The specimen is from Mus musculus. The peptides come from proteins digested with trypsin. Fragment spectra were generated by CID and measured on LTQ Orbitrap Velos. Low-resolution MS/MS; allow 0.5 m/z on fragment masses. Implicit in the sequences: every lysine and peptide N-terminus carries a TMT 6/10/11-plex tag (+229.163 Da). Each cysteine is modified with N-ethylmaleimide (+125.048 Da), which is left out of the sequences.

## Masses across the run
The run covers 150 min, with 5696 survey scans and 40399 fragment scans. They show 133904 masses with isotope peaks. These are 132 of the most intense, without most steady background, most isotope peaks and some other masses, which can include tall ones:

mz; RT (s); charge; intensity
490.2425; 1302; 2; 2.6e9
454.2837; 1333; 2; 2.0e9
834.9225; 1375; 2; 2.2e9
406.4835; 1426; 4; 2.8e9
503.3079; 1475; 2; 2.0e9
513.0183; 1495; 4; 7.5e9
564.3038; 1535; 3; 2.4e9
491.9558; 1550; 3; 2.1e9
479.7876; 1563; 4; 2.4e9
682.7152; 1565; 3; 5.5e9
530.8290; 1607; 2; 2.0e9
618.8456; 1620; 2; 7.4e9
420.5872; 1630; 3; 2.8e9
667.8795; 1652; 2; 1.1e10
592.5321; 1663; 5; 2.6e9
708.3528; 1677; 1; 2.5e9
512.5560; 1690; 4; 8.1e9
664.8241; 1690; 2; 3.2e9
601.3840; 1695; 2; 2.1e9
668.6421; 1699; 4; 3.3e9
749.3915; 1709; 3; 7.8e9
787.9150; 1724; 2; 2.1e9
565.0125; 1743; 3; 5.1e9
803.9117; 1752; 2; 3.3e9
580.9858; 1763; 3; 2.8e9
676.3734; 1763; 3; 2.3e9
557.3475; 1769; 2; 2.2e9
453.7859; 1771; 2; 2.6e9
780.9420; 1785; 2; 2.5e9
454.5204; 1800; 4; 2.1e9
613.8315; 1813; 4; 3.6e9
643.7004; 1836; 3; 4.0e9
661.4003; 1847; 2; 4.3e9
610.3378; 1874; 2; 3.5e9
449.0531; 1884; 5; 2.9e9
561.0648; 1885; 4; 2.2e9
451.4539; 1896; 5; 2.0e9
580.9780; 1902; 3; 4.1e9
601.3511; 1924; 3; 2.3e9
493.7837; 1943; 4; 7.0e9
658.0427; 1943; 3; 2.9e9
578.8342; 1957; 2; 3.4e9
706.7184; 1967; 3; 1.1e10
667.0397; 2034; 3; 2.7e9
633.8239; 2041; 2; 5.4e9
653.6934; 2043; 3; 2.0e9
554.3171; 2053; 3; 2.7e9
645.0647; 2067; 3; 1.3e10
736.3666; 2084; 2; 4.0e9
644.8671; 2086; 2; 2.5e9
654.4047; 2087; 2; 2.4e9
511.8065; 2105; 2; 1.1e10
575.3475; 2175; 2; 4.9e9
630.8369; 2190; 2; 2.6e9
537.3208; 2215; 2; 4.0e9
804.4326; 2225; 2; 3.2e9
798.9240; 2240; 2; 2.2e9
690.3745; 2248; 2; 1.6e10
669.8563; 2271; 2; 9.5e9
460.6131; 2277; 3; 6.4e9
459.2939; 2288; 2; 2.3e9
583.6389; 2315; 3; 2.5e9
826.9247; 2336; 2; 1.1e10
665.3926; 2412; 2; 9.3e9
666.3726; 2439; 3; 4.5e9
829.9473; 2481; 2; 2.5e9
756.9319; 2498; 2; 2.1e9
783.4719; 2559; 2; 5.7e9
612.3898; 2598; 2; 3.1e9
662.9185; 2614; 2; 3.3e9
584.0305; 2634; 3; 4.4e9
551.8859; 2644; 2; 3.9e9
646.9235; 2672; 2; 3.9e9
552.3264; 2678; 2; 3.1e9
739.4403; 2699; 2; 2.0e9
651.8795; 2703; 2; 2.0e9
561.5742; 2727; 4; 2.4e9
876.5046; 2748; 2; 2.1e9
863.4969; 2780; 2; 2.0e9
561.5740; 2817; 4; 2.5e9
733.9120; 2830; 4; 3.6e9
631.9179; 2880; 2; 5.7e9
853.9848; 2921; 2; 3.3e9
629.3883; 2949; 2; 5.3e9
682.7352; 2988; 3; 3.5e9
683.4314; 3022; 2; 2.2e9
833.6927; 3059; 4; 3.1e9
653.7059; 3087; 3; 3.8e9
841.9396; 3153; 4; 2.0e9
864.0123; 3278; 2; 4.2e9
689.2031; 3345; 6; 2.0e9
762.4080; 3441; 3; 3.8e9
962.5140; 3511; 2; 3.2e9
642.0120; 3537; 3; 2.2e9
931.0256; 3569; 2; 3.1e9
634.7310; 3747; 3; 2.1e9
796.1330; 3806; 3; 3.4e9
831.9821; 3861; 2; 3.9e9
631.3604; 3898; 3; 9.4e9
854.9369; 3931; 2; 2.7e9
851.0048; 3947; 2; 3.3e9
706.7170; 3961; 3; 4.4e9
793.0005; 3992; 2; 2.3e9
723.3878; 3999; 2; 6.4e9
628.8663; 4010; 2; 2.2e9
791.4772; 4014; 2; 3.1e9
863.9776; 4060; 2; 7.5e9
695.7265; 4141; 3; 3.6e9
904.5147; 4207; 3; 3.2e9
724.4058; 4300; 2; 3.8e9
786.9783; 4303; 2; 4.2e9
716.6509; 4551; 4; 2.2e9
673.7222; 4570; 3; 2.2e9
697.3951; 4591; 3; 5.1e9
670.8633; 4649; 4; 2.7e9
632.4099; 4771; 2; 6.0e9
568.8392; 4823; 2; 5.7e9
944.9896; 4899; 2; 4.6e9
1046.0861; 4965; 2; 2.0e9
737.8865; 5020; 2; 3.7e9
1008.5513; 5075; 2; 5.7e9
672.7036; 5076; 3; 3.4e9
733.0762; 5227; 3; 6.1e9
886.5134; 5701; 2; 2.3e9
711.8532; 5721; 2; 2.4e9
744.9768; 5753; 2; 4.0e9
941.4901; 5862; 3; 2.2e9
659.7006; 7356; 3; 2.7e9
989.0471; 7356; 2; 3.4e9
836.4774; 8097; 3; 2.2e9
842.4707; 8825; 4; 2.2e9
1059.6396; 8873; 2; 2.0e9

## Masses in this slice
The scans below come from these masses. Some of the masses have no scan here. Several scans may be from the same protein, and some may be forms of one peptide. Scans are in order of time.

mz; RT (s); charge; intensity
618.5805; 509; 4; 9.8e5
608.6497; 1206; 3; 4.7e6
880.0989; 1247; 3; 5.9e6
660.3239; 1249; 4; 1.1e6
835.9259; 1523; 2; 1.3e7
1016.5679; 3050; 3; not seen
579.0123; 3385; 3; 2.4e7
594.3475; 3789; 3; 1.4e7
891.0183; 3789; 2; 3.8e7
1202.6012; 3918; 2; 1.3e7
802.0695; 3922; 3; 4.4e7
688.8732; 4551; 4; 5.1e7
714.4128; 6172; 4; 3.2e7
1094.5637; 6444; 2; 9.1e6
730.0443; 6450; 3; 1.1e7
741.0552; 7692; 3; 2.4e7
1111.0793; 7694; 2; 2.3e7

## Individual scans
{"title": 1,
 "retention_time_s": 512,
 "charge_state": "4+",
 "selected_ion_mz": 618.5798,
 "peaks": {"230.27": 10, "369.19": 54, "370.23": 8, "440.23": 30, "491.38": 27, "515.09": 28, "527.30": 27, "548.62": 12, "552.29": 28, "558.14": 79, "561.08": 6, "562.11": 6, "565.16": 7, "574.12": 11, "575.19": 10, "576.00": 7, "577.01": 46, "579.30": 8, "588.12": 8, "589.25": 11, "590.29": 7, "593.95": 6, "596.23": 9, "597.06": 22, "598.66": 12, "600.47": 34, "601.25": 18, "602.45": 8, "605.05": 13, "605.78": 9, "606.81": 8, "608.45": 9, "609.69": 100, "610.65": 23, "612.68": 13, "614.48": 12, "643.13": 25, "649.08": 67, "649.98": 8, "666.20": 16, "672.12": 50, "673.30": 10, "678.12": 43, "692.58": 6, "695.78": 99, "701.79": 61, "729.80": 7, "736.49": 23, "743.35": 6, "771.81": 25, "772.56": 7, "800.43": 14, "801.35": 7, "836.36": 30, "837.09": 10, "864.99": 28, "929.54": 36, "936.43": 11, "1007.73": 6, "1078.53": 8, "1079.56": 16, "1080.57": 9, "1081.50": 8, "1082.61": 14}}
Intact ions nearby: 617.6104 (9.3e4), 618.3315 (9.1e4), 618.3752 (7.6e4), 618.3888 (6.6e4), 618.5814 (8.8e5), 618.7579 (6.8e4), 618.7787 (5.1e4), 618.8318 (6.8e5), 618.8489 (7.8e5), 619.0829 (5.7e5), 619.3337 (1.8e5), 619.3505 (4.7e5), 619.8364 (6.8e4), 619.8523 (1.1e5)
Best candidate: KRDQEQVEAEGESSAPPR
Certainty: confident, 99%
From: DET1- and DDB1-associated protein 1 (Dda1, Q9D9Z5)
Annotation:
y3 369.19
y3 M+1 370.23
y4 440.23
b9^3+ 515.09
y5 527.30
b10^3+ or b5^2+ 558.14
y11^2+ 565.16
b11^3+ 577.01
y6-H2O 596.23
b13^3+ 649.08
b7^2+ 672.12
b14^3+ 678.12
b15^3+ 701.79
b8^2+ 736.49
b9^2+ 771.81
y8 800.43
y8 M+1 801.35
b10^2+ 836.36
y16^2+ or b11^2+ 864.99
b12^2+ or y9 929.54
b14-H2O^2+ 1007.73

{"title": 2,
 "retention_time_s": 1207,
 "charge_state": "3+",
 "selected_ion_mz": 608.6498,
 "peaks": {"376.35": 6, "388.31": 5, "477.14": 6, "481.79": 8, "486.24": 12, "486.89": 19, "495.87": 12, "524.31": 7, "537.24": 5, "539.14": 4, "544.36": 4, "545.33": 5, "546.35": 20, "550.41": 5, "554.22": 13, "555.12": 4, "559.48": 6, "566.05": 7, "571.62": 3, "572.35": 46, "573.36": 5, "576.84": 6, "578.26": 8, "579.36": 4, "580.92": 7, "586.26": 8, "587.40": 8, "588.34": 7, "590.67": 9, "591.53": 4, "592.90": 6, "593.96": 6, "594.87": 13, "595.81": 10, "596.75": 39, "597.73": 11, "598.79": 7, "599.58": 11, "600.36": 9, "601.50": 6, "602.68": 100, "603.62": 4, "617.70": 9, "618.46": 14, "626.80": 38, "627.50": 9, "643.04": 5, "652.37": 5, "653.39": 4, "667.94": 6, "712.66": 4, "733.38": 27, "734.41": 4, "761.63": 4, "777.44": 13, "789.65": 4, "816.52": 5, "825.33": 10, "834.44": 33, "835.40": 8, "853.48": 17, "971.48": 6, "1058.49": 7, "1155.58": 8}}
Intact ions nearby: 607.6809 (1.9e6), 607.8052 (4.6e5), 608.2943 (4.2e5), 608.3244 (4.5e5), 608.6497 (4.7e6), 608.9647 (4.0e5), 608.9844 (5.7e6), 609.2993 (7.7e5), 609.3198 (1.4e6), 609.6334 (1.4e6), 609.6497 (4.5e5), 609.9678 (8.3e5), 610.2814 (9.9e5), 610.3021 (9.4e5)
Best candidate: ASPSPPSHTDGAMLAR
Certainty: confident, 99%
From: Serine/threonine-protein kinase ULK1 (Ulk1, O70405)
Annotation:
b2 388.31
y9^2+ 486.24
b8^2+ 495.87
b9^2+ 546.35
b4 572.35
b4 M+1 573.36
y11^2+ 578.26
b10-H2O^2+ 594.87
parent-H2O^3+ 602.68
y6 or y12-NH3^2+ 618.46
y12^2+ 626.80
b12^2+ 667.94
y7 733.38
y7 M+1 734.41
b15^2+ 825.33
y8 834.44
y8 M+1 835.40
b7 853.48
y9 971.48
y10 1058.49
y11 1155.58

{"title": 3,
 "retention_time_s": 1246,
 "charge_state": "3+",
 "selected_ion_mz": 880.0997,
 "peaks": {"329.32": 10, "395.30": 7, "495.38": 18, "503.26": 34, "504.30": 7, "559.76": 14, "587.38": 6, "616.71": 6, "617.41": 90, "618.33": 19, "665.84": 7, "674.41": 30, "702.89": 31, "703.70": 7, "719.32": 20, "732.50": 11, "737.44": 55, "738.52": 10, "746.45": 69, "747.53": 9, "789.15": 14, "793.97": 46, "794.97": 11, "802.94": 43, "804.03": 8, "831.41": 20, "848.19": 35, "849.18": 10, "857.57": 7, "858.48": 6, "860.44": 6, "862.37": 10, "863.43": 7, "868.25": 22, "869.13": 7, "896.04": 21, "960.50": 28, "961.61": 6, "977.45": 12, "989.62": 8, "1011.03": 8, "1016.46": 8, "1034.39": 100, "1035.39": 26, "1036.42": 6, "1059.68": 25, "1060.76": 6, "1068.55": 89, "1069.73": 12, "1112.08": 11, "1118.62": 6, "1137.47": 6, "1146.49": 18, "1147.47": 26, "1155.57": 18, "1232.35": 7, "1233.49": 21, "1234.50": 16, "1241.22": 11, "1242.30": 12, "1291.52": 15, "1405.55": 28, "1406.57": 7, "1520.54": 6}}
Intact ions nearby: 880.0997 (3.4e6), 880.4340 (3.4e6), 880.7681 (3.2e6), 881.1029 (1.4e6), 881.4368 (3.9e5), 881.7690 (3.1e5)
Best candidate: KAMAEEDNGSIGEETDSSPGR
Certainty: confident, 99%
From: Stromal interaction molecule 1 (Stim1, P70302)
Annotation:
b3^2+ 395.30
b5^2+ 495.38
y5 503.26
y5 M+1 504.30
b6^2+ 559.76
b1 587.38
b7^2+ 617.41
b8^2+ 674.41
b9^2+ 702.89
y7 719.32
b10-H2O^2+ 737.44
b10^2+ 746.45
b11-H2O^2+ 793.97
b11^2+ 802.94
b12^2+ 831.41
y8 848.19
y8 M+1 849.18
b4 860.44
b13^2+ 896.04
b14^2+ 960.50
y9 977.45
b5 989.62
b15^2+ 1011.03
y10 1034.39
y10 M+1 1035.39
b16-H2O^2+ 1059.68
b16^2+ 1068.55
b17^2+ 1112.08
b6 1118.62
b18-H2O^2+ 1146.49
y11 1147.47
b18^2+ 1155.57
b7 1233.49
y13 1291.52
y14 1405.55
y14 M+1 1406.57
y15 1520.54

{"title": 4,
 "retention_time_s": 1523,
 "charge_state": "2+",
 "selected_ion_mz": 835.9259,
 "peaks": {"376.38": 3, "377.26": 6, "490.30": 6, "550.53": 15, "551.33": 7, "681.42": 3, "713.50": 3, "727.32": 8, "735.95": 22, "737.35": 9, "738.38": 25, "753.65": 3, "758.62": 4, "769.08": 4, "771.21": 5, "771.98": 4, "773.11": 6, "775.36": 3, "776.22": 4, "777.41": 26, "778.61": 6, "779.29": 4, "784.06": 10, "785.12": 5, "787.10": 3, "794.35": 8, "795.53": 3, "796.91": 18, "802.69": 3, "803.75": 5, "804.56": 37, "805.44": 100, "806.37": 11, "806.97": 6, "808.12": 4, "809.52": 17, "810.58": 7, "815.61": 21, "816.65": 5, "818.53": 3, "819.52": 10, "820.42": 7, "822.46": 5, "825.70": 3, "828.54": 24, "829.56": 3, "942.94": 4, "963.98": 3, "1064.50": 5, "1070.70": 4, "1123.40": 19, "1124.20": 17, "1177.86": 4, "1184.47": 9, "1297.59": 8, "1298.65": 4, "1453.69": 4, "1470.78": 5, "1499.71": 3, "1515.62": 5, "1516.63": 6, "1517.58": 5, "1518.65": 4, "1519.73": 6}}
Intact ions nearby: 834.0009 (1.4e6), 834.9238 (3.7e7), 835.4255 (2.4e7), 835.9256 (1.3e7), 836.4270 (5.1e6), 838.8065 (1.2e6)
Best candidate: no reliable match

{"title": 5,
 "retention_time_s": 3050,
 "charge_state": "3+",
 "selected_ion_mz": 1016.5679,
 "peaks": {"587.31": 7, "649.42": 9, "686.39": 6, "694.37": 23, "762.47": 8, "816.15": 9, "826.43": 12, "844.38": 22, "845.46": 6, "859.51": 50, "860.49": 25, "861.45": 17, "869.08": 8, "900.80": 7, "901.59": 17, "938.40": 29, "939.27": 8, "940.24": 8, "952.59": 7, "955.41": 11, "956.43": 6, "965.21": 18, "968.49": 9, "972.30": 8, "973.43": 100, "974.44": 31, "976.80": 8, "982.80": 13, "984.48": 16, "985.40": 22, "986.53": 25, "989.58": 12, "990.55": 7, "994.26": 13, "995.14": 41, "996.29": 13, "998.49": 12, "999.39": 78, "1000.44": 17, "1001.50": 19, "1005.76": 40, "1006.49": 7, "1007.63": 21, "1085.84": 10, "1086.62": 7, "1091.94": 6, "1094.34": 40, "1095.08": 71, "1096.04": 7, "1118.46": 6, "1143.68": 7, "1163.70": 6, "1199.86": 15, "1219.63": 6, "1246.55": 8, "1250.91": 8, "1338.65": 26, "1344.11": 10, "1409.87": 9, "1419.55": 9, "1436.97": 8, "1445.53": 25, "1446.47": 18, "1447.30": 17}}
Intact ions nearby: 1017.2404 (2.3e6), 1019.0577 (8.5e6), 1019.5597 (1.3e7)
Best candidate: MSVTNVQEGAGLGQ(deam)GGKDPITATK
Certainty: possible, 55%
Other possibilities: MSVTNVQEGAGLGQGGKDPITATK selected as M+1 [unlikely, 30%]; MSVTNVQ(deam)EGAGLGQGGKDPITATK [unlikely, 5%]
From: Mitochondrial nucleoid-associated protein 1 (Mtnap1, Q6PIX9)
Annotation, taking the likeliest candidate:
y4 649.42
b6-NH3 844.38
b6-NH3 M+1 845.46
y6 859.51
y6 M+1 860.49
y14^2+ 901.59
b7 989.58
b7 M+1 990.55
y18^2+ 1094.34
b18^2+ 1095.08
b8 1118.46
b10 1246.55
y23^2+ 1344.11

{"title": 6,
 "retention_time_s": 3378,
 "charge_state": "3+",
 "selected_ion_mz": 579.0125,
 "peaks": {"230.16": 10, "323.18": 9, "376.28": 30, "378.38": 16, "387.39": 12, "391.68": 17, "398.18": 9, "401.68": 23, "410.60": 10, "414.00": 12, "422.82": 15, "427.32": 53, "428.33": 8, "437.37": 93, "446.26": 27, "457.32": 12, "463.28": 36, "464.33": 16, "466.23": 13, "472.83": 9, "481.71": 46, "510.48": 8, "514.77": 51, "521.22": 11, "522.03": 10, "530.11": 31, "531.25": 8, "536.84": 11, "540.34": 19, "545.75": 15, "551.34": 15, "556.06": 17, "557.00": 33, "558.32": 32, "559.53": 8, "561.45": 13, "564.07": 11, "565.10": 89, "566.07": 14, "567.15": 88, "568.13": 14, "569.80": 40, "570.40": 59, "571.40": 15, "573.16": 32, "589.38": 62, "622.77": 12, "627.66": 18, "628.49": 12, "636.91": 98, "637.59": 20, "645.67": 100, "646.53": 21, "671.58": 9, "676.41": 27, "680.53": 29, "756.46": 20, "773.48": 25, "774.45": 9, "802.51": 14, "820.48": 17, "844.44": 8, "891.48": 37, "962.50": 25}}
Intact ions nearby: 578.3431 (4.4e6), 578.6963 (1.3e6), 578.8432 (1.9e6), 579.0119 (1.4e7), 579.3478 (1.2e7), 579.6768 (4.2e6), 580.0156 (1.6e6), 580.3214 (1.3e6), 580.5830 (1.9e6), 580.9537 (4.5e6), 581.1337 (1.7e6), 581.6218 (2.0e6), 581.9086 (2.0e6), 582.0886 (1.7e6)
Best candidate: SFLVGSAAQSLS(-h2o)K
Certainty: unlikely, 25%
Other possibilities: SFLVGSAAQS(-h2o)LSK [unlikely, 10%]; something unlisted [likely, 65%]
From: Peroxisomal acyl-coenzyme A oxidase 1 (Acox1, Q9R0H0), if the peptide is right
Annotation, taking the likeliest candidate:
y4^2+ 323.18
y1 376.28
y5^2+ 387.39
y6^2+ 422.82
b7-H2O^2+ 437.37
b2-H2O or b7^2+ 446.26
b8^2+ 481.71
y9^2+ 530.11
b9-H2O^2+ 536.84
y3-H2O 540.34
b9^2+ 545.75
y3 558.32
parent-H2O^3+ 573.16
b10^2+ 589.38
b11^2+ 645.67
b4 676.41
b12^2+ 680.53
y5-NH3 756.46
y5 773.48
y5 M+1 774.45
b6-H2O 802.51
b6 820.48
y6 844.44
b7 891.48
b8 962.50

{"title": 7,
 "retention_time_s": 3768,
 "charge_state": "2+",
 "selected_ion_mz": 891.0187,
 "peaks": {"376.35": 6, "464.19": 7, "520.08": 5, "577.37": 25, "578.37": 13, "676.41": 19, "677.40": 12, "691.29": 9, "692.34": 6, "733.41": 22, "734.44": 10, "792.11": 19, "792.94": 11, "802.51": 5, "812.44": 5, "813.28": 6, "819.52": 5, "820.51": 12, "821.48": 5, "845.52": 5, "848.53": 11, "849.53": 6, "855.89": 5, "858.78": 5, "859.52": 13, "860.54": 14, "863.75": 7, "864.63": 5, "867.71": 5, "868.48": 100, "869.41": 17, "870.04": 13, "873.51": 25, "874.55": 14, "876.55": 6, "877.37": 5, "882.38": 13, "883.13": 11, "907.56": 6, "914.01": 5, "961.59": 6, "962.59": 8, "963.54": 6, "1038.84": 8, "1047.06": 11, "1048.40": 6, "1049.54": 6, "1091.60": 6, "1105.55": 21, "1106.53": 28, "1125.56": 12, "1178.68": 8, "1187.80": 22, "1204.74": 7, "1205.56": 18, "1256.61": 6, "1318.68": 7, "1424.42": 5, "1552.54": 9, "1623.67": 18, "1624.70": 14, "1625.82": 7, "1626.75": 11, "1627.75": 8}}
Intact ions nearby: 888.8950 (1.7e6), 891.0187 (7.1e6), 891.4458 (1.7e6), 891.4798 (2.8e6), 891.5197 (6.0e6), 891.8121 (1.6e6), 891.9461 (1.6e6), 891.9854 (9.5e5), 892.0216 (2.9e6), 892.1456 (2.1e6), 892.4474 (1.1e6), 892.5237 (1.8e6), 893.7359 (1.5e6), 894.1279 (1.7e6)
Best candidate: SFLVGSAAQS(fo)LSK
Certainty: probable, 85%
Other possibilities: something unlisted [unlikely, 15%]
From: Peroxisomal acyl-coenzyme A oxidase 1 (Acox1, Q9R0H0)
Annotation:
y1 376.35
b2 464.19
b3 577.37
b4 676.41
y4 691.29
b5 733.41
b5 M+1 734.44
y5 819.52
b6 820.51
b6 M+1 821.48
b7-H2O or y6-NH3 873.51
y7 961.59
b8 962.59
b8 M+1 963.54
y9 1105.55
y10 1204.74
b10 1205.56
b11 1318.68

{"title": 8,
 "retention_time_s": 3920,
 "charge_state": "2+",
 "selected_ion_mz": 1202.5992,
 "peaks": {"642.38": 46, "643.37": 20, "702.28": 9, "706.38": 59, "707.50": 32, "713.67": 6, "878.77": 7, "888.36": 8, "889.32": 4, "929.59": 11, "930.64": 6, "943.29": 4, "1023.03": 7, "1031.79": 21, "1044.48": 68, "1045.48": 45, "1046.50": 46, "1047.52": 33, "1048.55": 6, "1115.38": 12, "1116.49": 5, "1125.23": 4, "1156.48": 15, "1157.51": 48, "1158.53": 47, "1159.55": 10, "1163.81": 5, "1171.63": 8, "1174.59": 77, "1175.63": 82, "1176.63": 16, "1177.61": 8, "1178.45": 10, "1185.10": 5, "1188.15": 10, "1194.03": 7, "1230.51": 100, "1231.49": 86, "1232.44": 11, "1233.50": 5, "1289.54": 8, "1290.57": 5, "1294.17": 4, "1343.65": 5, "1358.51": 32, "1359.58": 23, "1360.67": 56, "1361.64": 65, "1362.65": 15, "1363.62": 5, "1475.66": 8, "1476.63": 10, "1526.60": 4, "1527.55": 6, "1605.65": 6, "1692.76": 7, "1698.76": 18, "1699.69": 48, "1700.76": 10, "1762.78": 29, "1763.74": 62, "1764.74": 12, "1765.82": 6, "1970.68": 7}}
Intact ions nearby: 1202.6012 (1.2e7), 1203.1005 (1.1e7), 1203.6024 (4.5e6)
Best candidate: LPSDASEDADQPAGDSAIFLR
Certainty: confident, 99%
From: Coiled-coil domain-containing protein 22 (Ccdc22, Q9JIG7)
Annotation:
b4 642.38
b4 M+1 643.37
y6 706.38
y6 M+1 707.50
b7 929.59
b7 M+1 930.64
y20^2+ 1031.79
b8 1044.48
b8 M+1 1045.48
y10 1046.50
y10 M+1 1047.52
b9 1115.38
b9 M+1 1116.49
y11-H2O 1156.48
y11 1174.59
b10 1230.51
b10 M+1 1231.49
y12 1289.54
y12 M+1 1290.57
y13-NH3 1343.65
b11 1358.51
b11 M+1 1359.58
y13 1360.67
y14 1475.66
b13 1526.60
b15 1698.76
y17 1762.78

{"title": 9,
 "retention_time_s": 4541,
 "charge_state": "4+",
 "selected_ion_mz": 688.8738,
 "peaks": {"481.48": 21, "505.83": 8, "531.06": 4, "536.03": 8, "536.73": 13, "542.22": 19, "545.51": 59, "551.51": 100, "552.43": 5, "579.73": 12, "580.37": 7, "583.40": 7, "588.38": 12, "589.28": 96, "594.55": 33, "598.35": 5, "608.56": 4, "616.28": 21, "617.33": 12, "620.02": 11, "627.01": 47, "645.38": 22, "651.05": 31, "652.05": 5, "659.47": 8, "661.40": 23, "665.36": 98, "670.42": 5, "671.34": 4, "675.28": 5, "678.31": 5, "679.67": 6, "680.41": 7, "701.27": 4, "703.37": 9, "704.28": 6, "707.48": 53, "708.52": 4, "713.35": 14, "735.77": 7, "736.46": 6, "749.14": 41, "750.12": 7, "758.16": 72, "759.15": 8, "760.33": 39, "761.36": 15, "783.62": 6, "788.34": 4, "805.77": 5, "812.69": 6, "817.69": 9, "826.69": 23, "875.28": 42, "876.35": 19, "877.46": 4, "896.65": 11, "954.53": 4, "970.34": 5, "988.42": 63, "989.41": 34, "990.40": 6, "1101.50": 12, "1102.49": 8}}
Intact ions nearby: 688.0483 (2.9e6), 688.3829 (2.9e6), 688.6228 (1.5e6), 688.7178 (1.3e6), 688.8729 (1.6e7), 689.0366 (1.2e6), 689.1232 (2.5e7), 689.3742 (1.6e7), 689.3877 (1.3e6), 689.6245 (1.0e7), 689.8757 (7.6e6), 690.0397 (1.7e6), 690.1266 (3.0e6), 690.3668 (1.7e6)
Best candidate: RAAATFNPELITHILDGSPENTR
Certainty: confident, 99%
From: Peroxisomal acyl-coenzyme A oxidase 1 (Acox1, Q9R0H0)
Annotation:
b7^2+ 481.48
b13^3+ or y10^2+ 551.51
b14^3+ 589.28
b9^2+ 594.55
y5 616.28
y5 M+1 617.33
y11^2+ 620.02
b15^3+ 627.01
b10^2+ 651.05
y12-H2O^2+ 661.40
b16^3+ 665.36
y12^2+ 670.42
y6 703.37
b11^2+ 707.48
b12^2+ 758.16
y7 760.33
y7 M+1 761.36
b13^2+ or b21^3+ 826.69
y8 875.28
y8 M+1 876.35
y16^2+ 896.65
y9 988.42
y9 M+1 989.41
y10 1101.50
y10 M+1 1102.49

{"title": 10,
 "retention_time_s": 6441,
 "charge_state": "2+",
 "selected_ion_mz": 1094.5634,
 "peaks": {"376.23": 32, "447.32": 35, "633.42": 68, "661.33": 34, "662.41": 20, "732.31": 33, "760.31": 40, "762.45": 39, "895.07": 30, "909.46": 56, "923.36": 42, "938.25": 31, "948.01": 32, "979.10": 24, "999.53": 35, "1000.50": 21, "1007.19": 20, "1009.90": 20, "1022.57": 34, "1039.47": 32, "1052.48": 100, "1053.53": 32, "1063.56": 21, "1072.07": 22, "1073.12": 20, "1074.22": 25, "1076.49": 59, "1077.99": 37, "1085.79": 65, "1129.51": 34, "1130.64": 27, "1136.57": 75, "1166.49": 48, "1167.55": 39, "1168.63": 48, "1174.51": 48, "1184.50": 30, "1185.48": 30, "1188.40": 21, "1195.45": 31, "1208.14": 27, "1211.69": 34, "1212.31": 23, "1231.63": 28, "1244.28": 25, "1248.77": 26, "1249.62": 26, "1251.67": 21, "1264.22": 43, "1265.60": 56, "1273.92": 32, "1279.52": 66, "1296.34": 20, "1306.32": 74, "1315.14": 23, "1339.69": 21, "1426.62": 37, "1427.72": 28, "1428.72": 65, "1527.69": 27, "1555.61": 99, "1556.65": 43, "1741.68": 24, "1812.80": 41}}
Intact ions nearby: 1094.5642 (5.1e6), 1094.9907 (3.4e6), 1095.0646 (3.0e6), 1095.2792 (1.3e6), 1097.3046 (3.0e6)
Best candidate: YD(-h2o)GNVYENLFEWAK
Certainty: probable, 85%
Other possibilities: something unlisted [unlikely, 15%]
From: Peroxisomal acyl-coenzyme A oxidase 1 (Acox1, Q9R0H0)
Annotation:
y1 376.23
y2 447.32
y3 or y8^2+ 633.42
b4 661.33
a5 732.31
b5 760.31
y4 762.45
y5 909.46
b6 923.36
y6 1022.57
b7 1052.48
b7 M+1 1053.53
parent-H2O^2+ 1085.79
y7 1136.57
b8 1166.49
b8 M+1 1167.55
a9 1251.67
y8 1265.60
b9 1279.52
b10 1426.62
b10 M+1 1427.72
y9 1428.72
y10 1527.69
b11 1555.61
b11 M+1 1556.65
b12 1741.68
b13 1812.80

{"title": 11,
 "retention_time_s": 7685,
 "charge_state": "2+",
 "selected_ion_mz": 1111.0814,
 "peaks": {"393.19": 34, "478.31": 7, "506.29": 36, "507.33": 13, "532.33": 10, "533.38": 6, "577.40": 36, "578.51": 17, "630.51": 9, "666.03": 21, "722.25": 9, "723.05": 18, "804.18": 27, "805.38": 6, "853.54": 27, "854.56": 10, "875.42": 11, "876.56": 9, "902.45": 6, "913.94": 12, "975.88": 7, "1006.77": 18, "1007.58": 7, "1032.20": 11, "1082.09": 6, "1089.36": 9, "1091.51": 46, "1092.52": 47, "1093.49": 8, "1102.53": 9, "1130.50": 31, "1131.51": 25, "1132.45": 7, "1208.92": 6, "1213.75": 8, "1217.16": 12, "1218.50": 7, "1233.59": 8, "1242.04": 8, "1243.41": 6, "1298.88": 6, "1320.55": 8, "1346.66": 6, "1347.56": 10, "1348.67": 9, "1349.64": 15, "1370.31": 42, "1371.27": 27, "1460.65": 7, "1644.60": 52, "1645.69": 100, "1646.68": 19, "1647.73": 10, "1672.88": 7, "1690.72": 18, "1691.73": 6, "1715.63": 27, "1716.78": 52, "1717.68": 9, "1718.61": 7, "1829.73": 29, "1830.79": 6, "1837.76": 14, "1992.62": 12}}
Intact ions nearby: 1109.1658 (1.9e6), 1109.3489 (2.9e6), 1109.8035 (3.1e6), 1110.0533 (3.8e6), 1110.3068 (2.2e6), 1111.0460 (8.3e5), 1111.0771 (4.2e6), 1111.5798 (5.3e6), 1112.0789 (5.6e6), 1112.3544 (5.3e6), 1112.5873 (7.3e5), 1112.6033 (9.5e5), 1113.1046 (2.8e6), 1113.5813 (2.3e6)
Best candidate: YIAPCLDSELTEFPLR
Certainty: confident, 99%
From: SPARC (Sparc, P07214)
Annotation:
b1 393.19
a2 478.31
b2 506.29
b2 M+1 507.33
y4 532.33
b3 577.40
b3 M+1 578.51
y7 875.42
b5 902.45
y9 1091.51
b7 1130.50
b7 M+1 1131.51
b9 1346.66
y13 1644.60
y14 1715.63

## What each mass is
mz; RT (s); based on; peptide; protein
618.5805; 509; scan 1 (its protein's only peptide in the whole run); KRDQEQVEAEGESSAPPR; Dda1 (rests on one peptide)
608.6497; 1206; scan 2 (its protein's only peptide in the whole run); ASPSPPSHTDGAMLAR; Ulk1 (rests on one peptide)
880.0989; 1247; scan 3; KAMAEEDNGSIGEETDSSPGR; Stim1
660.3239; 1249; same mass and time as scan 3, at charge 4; KAMAEEDNGSIGEETDSSPGR; Stim1
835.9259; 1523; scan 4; unknown; -
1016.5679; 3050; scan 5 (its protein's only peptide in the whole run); MSVTNVQEGAGLGQ(deam)GGKDPITATK (modification uncertain); Mtnap1 (rests on one peptide)
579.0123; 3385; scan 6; SFLVGSAAQSLS(-h2o)K (only a guess); Acox1, if the peptide is right
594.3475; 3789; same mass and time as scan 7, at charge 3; SFLVGSAAQS(fo)LSK; Acox1
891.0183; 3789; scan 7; SFLVGSAAQS(fo)LSK; Acox1
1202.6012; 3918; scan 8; LPSDASEDADQPAGDSAIFLR; Ccdc22
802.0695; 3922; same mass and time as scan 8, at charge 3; LPSDASEDADQPAGDSAIFLR; Ccdc22
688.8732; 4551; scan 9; RAAATFNPELITHILDGSPENTR; Acox1
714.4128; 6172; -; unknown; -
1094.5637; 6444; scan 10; YD(-h2o)GNVYENLFEWAK; Acox1
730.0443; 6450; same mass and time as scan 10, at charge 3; YD(-h2o)GNVYENLFEWAK; Acox1
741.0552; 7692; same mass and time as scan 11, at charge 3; YIAPCLDSELTEFPLR; Sparc
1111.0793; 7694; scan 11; YIAPCLDSELTEFPLR; Sparc

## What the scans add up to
- Scans 7, 9 and 10: 3 peptides of Peroxisomal acyl-coenzyme A oxidase 1 (Acox1, Q9R0H0). These scans cover residues 9-31, 283-295 and 624-637 of its 661 residues. Scan 6 may belong here too.